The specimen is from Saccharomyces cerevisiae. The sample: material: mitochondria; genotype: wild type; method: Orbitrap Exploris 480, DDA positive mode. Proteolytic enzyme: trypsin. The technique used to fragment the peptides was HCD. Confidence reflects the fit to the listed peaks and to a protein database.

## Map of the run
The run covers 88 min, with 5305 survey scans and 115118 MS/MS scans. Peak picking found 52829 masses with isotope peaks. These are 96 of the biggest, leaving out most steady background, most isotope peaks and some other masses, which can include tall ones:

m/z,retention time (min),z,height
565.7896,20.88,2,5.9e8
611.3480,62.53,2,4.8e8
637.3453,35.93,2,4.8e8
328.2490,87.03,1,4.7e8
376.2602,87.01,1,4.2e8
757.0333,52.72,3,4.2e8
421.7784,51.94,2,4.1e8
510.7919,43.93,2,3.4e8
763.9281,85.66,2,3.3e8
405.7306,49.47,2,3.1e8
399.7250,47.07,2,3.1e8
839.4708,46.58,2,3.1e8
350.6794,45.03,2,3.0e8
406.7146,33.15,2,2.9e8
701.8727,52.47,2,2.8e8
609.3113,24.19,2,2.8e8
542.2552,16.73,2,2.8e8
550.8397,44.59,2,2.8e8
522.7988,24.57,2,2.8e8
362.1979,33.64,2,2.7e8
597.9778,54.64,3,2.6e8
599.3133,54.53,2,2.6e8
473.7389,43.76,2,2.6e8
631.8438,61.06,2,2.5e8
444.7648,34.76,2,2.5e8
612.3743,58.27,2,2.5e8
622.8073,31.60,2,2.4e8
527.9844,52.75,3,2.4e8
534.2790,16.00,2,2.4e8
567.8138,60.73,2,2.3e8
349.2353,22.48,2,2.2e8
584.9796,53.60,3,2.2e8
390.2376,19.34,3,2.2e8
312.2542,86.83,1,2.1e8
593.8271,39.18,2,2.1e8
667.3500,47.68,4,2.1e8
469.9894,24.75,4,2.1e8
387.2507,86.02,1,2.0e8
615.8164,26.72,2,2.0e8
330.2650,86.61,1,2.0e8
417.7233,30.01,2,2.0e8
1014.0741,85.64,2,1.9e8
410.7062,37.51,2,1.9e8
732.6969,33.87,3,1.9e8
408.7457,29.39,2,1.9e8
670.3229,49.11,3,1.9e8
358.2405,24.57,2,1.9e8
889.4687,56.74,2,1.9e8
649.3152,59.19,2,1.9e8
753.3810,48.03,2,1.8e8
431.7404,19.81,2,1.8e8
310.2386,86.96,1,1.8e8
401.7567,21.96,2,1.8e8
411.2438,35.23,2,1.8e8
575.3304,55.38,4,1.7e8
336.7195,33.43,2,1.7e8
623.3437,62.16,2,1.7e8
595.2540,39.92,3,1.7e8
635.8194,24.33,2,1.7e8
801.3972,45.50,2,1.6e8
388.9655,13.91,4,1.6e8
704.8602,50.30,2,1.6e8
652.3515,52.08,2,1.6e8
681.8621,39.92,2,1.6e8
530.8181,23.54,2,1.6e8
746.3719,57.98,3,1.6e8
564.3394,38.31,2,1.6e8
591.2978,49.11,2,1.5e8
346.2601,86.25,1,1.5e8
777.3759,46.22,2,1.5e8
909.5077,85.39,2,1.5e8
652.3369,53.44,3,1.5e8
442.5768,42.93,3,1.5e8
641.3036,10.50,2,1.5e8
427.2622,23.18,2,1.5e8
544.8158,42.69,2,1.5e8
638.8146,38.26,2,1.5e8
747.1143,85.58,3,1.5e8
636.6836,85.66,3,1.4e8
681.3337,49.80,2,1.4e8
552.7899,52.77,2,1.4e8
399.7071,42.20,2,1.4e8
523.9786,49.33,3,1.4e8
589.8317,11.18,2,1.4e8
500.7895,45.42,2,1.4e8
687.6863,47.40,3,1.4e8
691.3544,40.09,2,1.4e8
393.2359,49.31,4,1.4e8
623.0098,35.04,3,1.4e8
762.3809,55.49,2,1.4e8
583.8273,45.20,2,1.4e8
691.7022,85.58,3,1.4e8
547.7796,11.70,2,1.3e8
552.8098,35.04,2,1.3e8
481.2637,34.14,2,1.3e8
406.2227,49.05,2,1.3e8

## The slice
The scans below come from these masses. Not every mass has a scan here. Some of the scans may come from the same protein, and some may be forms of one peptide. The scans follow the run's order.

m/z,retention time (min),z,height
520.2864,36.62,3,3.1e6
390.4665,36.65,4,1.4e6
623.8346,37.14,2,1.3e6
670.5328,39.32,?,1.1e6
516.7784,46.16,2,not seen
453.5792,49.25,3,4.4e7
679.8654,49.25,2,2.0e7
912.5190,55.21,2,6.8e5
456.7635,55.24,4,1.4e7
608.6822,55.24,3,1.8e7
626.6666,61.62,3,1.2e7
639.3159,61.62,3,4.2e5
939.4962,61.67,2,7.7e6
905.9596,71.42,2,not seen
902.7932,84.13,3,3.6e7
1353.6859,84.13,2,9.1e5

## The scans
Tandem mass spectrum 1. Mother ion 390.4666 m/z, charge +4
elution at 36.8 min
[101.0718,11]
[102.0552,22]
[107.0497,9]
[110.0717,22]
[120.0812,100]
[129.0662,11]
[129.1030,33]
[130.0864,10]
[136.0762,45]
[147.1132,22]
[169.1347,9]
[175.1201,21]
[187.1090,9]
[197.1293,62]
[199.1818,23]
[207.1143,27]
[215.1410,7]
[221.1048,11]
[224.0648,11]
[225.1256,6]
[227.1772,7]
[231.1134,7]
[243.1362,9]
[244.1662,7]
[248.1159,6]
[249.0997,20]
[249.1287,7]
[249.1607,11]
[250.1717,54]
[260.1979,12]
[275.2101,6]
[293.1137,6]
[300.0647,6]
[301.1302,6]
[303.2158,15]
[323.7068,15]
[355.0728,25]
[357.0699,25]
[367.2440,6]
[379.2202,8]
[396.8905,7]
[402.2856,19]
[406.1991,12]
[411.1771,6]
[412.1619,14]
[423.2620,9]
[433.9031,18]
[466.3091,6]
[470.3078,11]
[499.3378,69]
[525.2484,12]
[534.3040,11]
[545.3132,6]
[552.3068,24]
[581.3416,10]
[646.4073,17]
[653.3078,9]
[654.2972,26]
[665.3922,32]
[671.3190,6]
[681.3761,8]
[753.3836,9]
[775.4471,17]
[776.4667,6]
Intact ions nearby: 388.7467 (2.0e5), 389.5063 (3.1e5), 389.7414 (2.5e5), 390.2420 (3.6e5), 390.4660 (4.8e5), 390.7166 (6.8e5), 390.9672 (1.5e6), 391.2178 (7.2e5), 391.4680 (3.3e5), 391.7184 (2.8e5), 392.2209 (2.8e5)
Annotated peaks: 101.0718 is Q immonium, 102.0552 is a1, 110.0717 is H immonium, 120.0812 is F immonium, 136.0762 is Y immonium, 169.1347 is int(PV-CO), 175.1201 is y1, 197.1293 is int(PV), 215.1410 is a2, 225.1256 is b2-H2O, 243.1362 is b2, 250.1717 is y4^2, 301.1302 is int(HY), 303.2158 is y2, 323.7068 is y5^2, 379.2202 is y6-H2O^2, 396.8905 is y9^3, 402.2856 is y3, 406.1991 is int(YIE), 499.3378 is y4, 646.4073 is y5, 653.3078 is b5-H2O, 654.2972 is b5-NH3, 671.3190 is b5, 775.4471 is y6
Rank 1: ELQHYIEFPVKR 0.99
From: Glycerol-3-phosphate dehydrogenase, mitochondrial (GUT2, P32191)

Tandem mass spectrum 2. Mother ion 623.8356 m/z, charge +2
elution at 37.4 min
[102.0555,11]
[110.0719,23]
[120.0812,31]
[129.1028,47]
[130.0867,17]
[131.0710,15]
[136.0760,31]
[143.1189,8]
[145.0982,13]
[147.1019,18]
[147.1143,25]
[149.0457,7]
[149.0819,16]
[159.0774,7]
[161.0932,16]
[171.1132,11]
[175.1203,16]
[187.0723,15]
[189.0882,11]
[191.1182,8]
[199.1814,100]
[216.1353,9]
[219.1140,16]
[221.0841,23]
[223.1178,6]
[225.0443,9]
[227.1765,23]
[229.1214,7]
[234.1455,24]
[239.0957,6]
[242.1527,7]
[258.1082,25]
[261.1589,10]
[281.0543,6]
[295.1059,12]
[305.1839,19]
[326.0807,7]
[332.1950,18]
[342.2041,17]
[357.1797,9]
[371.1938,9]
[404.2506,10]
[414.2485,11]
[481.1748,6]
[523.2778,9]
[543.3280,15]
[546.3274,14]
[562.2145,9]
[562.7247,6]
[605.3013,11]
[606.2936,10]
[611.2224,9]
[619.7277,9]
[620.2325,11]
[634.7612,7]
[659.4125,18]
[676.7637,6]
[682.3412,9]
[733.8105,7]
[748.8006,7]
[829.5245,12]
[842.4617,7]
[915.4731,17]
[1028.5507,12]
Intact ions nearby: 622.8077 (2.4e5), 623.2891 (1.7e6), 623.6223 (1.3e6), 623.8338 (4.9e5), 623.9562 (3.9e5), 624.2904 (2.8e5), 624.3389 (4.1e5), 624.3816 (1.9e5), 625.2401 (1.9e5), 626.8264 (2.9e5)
Annotated peaks: 129.1028 is y1-H2O, 130.0867 is y1-NH3, 147.1143 is y1, 161.0932 is a2, 189.0882 is b2, 261.1589 is y3, 332.1950 is y4, 546.3274 is y6, 659.4125 is y7, 829.5245 is y9, 915.4731 is b9
Rank 1: TSDNGLITIAGGK 0.99
From: Glycerol-3-phosphate dehydrogenase, mitochondrial (GUT2, P32191)

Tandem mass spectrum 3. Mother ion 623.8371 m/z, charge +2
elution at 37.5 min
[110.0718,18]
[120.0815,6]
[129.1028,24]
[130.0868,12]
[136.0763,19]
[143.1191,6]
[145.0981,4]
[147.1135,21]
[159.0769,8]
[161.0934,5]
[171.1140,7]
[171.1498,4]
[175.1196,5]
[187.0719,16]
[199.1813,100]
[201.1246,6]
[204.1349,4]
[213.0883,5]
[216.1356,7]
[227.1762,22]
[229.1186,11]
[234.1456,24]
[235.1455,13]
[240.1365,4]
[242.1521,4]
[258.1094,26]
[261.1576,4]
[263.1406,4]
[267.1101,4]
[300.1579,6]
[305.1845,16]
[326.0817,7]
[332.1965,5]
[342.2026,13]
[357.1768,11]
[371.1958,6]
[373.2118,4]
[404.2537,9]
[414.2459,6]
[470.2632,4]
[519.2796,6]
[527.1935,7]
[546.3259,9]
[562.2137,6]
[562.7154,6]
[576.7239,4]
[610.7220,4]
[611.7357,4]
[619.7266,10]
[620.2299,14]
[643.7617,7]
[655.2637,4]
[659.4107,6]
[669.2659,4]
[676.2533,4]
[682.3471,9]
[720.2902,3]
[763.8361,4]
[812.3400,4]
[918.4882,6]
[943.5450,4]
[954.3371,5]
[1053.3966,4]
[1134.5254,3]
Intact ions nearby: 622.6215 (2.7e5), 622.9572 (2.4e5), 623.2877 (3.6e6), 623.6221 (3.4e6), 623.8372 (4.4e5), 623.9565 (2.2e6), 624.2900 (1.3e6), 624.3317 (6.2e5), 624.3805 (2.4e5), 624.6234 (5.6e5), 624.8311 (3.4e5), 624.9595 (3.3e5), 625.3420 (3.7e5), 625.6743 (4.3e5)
Same precursor as scan 2 and at about the same time. The peaks in common include scan 2's y1, y3, y4, y6 and y7.
Annotated peaks: 129.1028 is y1-H2O, 130.0868 is y1-NH3, 147.1135 is y1, 161.0934 is a2, 204.1349 is y2, 261.1576 is y3, 332.1965 is y4, 546.3259 is y6, 659.4107 is y7
Rank 1: TSDNGLITIAGGK 0.90
From: Glycerol-3-phosphate dehydrogenase, mitochondrial (GUT2, P32191)

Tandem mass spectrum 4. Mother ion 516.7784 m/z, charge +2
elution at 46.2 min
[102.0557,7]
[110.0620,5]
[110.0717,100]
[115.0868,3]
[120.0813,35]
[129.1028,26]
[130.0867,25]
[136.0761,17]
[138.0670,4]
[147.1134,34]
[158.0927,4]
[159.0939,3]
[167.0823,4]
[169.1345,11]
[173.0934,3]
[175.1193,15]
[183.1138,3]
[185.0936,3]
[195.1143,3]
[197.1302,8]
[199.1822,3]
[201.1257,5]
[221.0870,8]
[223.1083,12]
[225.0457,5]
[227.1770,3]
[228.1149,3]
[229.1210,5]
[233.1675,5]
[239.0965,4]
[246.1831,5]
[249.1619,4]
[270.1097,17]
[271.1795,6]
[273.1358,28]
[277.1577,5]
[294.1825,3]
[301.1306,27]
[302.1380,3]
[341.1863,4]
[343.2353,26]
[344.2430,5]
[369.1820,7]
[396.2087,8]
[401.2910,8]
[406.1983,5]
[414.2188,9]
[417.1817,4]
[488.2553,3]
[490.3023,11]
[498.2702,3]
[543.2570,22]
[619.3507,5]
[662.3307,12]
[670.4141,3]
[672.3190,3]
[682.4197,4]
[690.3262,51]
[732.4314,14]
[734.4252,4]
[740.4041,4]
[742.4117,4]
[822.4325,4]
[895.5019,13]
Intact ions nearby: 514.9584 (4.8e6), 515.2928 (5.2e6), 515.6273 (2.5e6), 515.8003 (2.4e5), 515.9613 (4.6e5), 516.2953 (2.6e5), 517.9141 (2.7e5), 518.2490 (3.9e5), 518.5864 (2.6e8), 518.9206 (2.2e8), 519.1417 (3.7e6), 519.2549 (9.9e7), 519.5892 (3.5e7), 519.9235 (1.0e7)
Annotated peaks: 102.0557 is E immonium, 110.0717 is H immonium, 120.0813 is F immonium, 129.1028 is y1-H2O, 130.0867 is y1-NH3, 136.0761 is Y immonium, 147.1134 is y1, 169.1345 is int(PV-CO), 197.1302 is int(PV), 246.1831 is y2, 249.1619 is int(YI-CO), 273.1358 is a2, 277.1577 is int(YI), 301.1306 is b2, 343.2353 is y3, 396.2087 is b3-H2O, 406.1983 is int(YIE), 414.2188 is b3, 490.3023 is y4, 543.2570 is b4, 619.3507 is y5, 662.3307 is a5, 672.3190 is b5-H2O, 690.3262 is b5, 732.4314 is y6, 895.5019 is y7
Rank 1: HYIEFPVK 0.90
From: Glycerol-3-phosphate dehydrogenase, mitochondrial (GUT2, P32191)

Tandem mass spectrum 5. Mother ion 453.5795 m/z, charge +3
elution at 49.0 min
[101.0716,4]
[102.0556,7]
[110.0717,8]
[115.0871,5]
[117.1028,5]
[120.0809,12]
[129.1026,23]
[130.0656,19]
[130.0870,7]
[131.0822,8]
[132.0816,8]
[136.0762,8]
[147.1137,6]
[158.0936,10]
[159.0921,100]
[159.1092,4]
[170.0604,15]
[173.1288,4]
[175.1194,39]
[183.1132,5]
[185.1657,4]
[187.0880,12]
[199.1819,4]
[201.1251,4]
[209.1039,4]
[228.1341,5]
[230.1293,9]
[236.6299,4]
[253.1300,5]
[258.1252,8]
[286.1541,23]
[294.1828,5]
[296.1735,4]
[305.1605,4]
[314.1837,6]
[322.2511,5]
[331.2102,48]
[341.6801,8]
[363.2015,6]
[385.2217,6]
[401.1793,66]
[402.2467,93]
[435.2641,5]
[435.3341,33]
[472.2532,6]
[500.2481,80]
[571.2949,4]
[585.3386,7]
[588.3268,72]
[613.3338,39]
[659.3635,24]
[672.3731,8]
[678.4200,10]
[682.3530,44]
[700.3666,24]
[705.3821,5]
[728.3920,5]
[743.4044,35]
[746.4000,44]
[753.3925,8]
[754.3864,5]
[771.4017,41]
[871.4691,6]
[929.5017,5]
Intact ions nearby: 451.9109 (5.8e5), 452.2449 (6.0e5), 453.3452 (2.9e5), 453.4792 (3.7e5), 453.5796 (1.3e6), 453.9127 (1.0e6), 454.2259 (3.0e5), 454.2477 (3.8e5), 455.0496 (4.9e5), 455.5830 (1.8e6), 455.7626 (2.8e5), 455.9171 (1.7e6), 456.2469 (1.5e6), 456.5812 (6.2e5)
Annotated peaks: 102.0556 is E immonium, 158.0936 is y1-NH3, 159.0921 is W immonium, 173.1288 is int(LS-CO), 175.1194 is y1, 183.1132 is int(LS-H2O), 201.1251 is int(LS), 228.1341 is int(AGV), 230.1293 is int(AW-CO), 258.1252 is int(AW), 286.1541 is b2, 314.1837 is y3-NH3, 331.2102 is y3, 341.6801 is b6-H2O^2, 385.2217 is y4-NH3, 401.1793 is b3, 402.2467 is y4, 472.2532 is a4, 500.2481 is b4, 571.2949 is y5-NH3, 585.3386 is a5, 588.3268 is y5, 613.3338 is b5, 659.3635 is y6, 672.3731 is a6, 682.3530 is b6-H2O, 700.3666 is b6, 728.3920 is y7-H2O, 743.4044 is a7, 746.4000 is y7, 753.3925 is b7-H2O, 771.4017 is b7
Rank 1: REDVLSAWAGVR 0.99
From: Glycerol-3-phosphate dehydrogenase, mitochondrial (GUT2, P32191)

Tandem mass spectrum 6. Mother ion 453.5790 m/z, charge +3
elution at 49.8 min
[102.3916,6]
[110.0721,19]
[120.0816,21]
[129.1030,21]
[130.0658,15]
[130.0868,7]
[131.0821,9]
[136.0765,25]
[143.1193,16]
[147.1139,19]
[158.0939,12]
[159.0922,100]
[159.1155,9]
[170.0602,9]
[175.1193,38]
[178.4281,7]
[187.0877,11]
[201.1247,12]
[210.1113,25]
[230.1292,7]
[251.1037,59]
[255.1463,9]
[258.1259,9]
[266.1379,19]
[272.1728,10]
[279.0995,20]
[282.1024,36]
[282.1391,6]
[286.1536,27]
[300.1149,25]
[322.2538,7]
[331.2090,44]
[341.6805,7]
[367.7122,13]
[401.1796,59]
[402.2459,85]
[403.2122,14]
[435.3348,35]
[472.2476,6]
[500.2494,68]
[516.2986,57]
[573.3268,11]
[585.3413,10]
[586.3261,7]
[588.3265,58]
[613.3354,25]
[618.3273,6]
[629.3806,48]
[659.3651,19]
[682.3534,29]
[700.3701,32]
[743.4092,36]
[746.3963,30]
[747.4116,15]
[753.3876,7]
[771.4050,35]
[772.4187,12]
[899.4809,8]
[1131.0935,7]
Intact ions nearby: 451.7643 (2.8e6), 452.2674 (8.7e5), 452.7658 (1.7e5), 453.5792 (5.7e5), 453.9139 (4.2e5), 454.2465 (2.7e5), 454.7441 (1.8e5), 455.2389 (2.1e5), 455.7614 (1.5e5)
Same precursor as scan 5. The peaks in common include that scan's b6, b7, y1, y3, y4, y5, y6 and y7.
Annotated peaks: 158.0939 is y1-NH3, 159.0922 is W immonium, 175.1193 is y1, 201.1247 is int(LS), 230.1292 is int(AW-CO), 258.1259 is int(AW), 286.1536 is b2, 331.2090 is y3, 341.6805 is b6-H2O^2, 401.1796 is b3, 402.2459 is y4, 500.2494 is b4, 585.3413 is a5, 588.3265 is y5, 613.3354 is b5, 659.3651 is y6, 682.3534 is b6-H2O, 700.3701 is b6, 743.4092 is a7, 746.3963 is y7, 753.3876 is b7-H2O, 771.4050 is b7
Rank 1: REDVLSAWAGVR 0.99
From: Glycerol-3-phosphate dehydrogenase, mitochondrial (GUT2, P32191)

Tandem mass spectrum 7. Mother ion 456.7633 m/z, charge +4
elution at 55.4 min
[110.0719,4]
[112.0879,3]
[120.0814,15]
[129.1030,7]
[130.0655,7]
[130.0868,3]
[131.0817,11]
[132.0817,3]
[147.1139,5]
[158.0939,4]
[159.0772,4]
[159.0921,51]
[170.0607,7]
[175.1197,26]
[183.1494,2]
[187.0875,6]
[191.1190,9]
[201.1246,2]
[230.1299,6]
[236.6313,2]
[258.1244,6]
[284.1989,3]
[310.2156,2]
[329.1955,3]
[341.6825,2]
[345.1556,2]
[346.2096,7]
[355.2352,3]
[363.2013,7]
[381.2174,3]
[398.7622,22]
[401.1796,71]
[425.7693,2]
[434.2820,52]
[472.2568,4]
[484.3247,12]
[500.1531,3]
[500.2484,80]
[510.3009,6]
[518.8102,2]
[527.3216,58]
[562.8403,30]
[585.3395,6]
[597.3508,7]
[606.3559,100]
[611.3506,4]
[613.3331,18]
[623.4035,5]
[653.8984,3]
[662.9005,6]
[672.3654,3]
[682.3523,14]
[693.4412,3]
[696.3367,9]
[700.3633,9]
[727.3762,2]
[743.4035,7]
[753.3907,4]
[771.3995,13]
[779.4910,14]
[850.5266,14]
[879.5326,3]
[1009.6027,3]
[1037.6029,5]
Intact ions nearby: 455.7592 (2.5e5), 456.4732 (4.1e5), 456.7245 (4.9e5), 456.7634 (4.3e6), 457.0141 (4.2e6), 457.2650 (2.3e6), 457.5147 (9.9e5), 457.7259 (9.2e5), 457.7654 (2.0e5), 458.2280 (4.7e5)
Compared with scan 5, this peptide measures about 465.31 Da heavier. The peaks in common include that scan's b3, b4, b5, b6, b7 and y1.
Annotated peaks: 112.0879 is R-NH3 immonium, 131.0817 is int(SA-CO), 158.0939 is y1-NH3, 159.0772 is int(SA), 159.0921 is W immonium, 175.1197 is y1, 201.1246 is int(LS), 230.1299 is int(AW-CO), 258.1244 is int(AW), 310.2156 is int(PLV), 341.6825 is b6-H2O^2, 345.1556 is int(SAW), 398.7622 is y7^2, 401.1796 is b3, 425.7693 is y8-NH3^2, 434.2820 is y8^2, 472.2568 is a4, 484.3247 is y4, 500.2484 is b4, 518.8102 is y9-NH3^2, 527.3216 is y9^2, 562.8403 is y10^2, 585.3395 is a5, 597.3508 is y11-H2O^2, 606.3559 is y11^2, 613.3331 is b5, 623.4035 is y5-NH3, 653.8984 is y12-H2O^2, 662.9005 is y12^2, 672.3654 is a6, 682.3523 is b6-H2O, 700.3633 is b6, 743.4035 is a7, 753.3907 is b7-H2O, 771.3995 is b7, 779.4910 is y7-NH3, 850.5266 is y8-NH3
Rank 1: REDVLSAWAGVRPLVR 0.99
From: Glycerol-3-phosphate dehydrogenase, mitochondrial (GUT2, P32191)

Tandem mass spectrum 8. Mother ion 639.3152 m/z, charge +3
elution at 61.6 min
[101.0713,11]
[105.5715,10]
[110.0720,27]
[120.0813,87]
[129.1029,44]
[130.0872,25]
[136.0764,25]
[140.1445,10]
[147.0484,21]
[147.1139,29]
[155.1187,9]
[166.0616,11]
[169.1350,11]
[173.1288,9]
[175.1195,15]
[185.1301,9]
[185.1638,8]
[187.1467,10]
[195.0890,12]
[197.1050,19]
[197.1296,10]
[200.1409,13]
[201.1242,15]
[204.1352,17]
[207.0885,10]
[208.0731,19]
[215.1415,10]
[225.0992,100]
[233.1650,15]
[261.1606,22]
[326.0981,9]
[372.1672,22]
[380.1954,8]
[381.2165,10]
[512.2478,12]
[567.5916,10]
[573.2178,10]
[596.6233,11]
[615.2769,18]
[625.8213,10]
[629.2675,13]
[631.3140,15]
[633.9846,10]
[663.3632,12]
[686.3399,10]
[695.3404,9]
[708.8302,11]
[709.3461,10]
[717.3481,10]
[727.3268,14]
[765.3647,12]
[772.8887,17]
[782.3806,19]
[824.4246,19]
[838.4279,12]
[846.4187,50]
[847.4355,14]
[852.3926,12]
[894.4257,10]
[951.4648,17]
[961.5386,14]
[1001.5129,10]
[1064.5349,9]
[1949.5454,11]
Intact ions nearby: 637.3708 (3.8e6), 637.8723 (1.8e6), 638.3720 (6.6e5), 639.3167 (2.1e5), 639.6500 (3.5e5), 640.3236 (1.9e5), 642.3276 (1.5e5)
Annotated peaks: 110.0720 is H immonium, 120.0813 is F immonium, 129.1029 is y1-H2O, 130.0872 is y1-NH3, 147.1139 is y1, 185.1301 is int(IA), 187.1467 is int(IT-CO), 197.1050 is a2, 197.1296 is int(IT-H2O), 204.1352 is y2, 207.0885 is b2-H2O, 215.1415 is int(IT), 225.0992 is b2, 261.1606 is y3, 372.1672 is b3, 629.2675 is b11^2, 727.3268 is b13-H2O^2, 772.8887 is y15^2, 846.4187 is y16^2
Rank 1: SHFLFTSDNGLITIAGGK plus a calcium ion in place of two protons (+37.947 Da), site not determined 0.40
From: Glycerol-3-phosphate dehydrogenase, mitochondrial (GUT2, P32191), if the peptide is right

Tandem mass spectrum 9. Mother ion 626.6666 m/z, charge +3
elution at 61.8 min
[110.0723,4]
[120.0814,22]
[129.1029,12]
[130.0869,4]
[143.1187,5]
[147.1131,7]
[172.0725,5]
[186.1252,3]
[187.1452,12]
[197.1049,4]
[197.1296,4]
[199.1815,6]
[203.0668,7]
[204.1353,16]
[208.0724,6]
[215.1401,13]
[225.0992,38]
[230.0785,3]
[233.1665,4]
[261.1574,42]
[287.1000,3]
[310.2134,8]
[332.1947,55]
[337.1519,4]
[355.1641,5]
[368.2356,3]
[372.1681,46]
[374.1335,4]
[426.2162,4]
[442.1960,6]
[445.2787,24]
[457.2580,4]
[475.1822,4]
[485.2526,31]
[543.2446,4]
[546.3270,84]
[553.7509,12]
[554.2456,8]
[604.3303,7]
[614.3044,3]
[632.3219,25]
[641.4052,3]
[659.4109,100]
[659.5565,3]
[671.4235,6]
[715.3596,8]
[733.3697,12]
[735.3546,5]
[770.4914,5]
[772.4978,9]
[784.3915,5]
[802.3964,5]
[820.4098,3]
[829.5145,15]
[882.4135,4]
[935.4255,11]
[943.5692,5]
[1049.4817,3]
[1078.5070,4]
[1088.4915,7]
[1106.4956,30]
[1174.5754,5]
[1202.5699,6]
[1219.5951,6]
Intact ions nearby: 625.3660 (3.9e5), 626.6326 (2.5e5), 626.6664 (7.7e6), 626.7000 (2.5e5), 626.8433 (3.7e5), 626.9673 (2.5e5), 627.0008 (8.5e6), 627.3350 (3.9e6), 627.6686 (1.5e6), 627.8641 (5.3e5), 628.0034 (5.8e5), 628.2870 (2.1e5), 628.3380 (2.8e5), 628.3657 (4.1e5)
Relative to scan 3, the neutral mass is about 631.32 Da heavier. Shared peaks include that scan's y1, y2, y3, y4, y6 and y7.
Annotated peaks: 110.0723 is H immonium, 120.0814 is F immonium, 129.1029 is y1-H2O, 130.0869 is y1-NH3, 147.1131 is y1, 172.0725 is int(NG), 186.1252 is y2-H2O, 187.1452 is int(IT-CO), 197.1049 is a2, 197.1296 is int(IT-H2O), 203.0668 is int(SD), 204.1353 is y2, 215.1401 is int(IT), 225.0992 is b2, 230.0785 is int(DN), 261.1574 is y3, 287.1000 is int(DNG), 332.1947 is y4, 372.1681 is b3, 374.1335 is int(SDNG), 445.2787 is y5, 457.2580 is a4, 485.2526 is b4, 546.3270 is y6, 553.7509 is b10^2, 604.3303 is a5, 632.3219 is b5, 641.4052 is y7-H2O, 659.4109 is y7, 715.3596 is b6-H2O, 733.3697 is b6, 772.4978 is y8, 802.3964 is b7-H2O, 820.4098 is b7, 829.5145 is y9, 935.4255 is b8, 943.5692 is y10, 1049.4817 is b9, 1078.5070 is a10, 1088.4915 is b10-H2O, 1106.4956 is b10
Rank 1: SHFLFTSDNGLITIAGGK 0.99
From: Glycerol-3-phosphate dehydrogenase, mitochondrial (GUT2, P32191)

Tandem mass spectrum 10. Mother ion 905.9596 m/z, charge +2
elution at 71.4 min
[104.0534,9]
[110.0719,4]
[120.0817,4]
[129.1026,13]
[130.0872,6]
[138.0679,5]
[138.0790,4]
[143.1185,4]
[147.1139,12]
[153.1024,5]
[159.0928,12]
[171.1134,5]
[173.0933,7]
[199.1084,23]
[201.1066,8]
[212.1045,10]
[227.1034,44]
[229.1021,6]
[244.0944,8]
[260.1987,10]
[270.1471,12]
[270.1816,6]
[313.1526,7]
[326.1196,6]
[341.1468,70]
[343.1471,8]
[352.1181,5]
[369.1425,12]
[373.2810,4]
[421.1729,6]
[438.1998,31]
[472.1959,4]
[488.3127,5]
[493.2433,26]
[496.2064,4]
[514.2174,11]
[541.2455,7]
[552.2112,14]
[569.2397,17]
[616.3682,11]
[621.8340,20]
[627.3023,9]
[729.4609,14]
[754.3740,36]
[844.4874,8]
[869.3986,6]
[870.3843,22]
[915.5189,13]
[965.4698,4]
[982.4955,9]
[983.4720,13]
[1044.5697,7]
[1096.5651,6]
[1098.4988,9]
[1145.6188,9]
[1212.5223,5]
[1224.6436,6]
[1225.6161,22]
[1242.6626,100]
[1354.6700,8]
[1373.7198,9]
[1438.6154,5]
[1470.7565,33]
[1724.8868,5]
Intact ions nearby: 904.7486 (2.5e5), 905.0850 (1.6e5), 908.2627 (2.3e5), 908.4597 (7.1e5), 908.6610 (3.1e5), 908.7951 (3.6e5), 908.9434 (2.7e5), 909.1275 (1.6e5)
Annotated peaks: 104.0534 is M immonium, 129.1026 is y1-H2O, 130.0872 is y1-NH3, 147.1139 is y1, 199.1084 is a2, 201.1066 is int(PM-CO), 212.1045 is int(NP), 227.1034 is b2, 229.1021 is int(PM), 244.0944 is int(EN), 260.1987 is y2, 313.1526 is a3, 341.1468 is b3, 343.1471 is int(NPM), 373.2810 is y3, 421.1729 is b4-NH3, 438.1998 is b4, 488.3127 is y4, 514.2174 is int(PTEAD), 541.2455 is a5, 552.2112 is b5-NH3, 569.2397 is b5, 616.3682 is y5, 621.8340 is y11^2, 627.3023 is int(PTEADI), 729.4609 is y6, 844.4874 is y7, 915.5189 is y8, 1044.5697 is y9, 1145.6188 is y10, 1224.6436 is y11-H2O, 1225.6161 is y11-NH3, 1242.6626 is y11, 1373.7198 is y12, 1438.6154 is b13, 1470.7565 is y13
Rank 1: PENPMPTEADIQDILK 0.90
From: Glycerol-3-phosphate dehydrogenase, mitochondrial (GUT2, P32191)

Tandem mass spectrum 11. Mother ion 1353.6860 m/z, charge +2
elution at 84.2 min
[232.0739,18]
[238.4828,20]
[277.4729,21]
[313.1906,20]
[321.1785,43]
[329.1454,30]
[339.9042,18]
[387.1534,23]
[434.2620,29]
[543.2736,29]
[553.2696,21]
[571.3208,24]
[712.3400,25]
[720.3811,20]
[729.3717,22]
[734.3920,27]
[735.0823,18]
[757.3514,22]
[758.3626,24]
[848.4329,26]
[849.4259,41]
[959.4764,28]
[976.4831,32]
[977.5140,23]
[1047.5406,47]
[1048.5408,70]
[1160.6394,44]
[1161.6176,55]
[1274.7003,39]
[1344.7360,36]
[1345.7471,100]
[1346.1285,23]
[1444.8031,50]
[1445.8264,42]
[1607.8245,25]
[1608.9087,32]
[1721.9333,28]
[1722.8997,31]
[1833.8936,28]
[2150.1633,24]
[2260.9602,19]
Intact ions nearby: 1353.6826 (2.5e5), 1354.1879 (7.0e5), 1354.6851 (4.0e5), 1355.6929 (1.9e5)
Annotated peaks: 313.1906 is b4, 321.1785 is y3, 329.1454 is int(AGAE), 387.1534 is int(GAEE), 434.2620 is y4, 553.2696 is b6-H2O, 571.3208 is y5, 734.3920 is y6, 757.3514 is b7, 848.4329 is y7, 959.4764 is y8-NH3, 976.4831 is y8, 1047.5406 is y9, 1344.7360 is y12
Rank 1: LAGAEEWTQNYVALLAQNYHLSSK 0.90
From: Glycerol-3-phosphate dehydrogenase, mitochondrial (GUT2, P32191)

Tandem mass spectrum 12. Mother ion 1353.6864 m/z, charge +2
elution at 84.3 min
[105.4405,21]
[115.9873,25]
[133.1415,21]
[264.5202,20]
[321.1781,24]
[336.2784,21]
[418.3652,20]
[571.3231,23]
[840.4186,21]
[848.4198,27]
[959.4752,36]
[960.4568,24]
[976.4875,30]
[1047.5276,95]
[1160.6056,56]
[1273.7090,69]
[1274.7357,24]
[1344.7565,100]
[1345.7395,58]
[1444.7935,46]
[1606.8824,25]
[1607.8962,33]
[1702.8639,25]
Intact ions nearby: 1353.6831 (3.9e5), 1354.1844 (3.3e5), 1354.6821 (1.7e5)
The same precursor as scan 11 and at about the same time. Recurring here: scan 11's y3, y5, y7, y8 and y9.
Annotated peaks: 321.1781 is y3, 571.3231 is y5, 848.4198 is y7, 959.4752 is y8-NH3, 976.4875 is y8, 1047.5276 is y9, 1160.6056 is y10, 1273.7090 is y11, 1606.8824 is y14, 1607.8962 is y14 M+1, 1702.8639 is y15-H2O
Rank 1: LAGAEEWTQNYVALLAQNYHLSSK 0.90
From: Glycerol-3-phosphate dehydrogenase, mitochondrial (GUT2, P32191)

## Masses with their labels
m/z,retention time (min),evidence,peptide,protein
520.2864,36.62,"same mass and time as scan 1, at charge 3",ELQHYIEFPVKR,GUT2
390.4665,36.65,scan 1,ELQHYIEFPVKR,GUT2
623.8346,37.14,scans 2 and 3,TSDNGLITIAGGK,GUT2
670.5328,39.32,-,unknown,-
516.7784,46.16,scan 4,HYIEFPVK,GUT2
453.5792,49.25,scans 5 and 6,REDVLSAWAGVR,GUT2
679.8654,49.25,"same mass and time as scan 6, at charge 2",REDVLSAWAGVR,GUT2
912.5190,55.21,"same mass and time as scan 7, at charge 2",REDVLSAWAGVRPLVR,GUT2
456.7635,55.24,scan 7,REDVLSAWAGVRPLVR,GUT2
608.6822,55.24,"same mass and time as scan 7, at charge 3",REDVLSAWAGVRPLVR,GUT2
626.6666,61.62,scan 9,SHFLFTSDNGLITIAGGK,GUT2
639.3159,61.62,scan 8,"SHFLFTSDNGLITIAGGK and a calcium ion in place of two protons (+37.947 Da), position not fixed by the fragments (only a guess)","GUT2, if the peptide is right"
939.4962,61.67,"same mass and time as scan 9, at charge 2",SHFLFTSDNGLITIAGGK,GUT2
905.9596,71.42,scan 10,PENPMPTEADIQDILK,GUT2
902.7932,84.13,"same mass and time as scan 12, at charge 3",LAGAEEWTQNYVALLAQNYHLSSK,GUT2
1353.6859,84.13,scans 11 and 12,LAGAEEWTQNYVALLAQNYHLSSK,GUT2

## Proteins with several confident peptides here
- Scans 1, 2, 3, 4, 5, 6, 7, 9, 10, 11 and 12: 8 peptides of Glycerol-3-phosphate dehydrogenase, mitochondrial (GUT2, P32191). These scans cover residues 381-423, 444-461 and 495-518 of its 649 residues. Scan 8 may belong here too.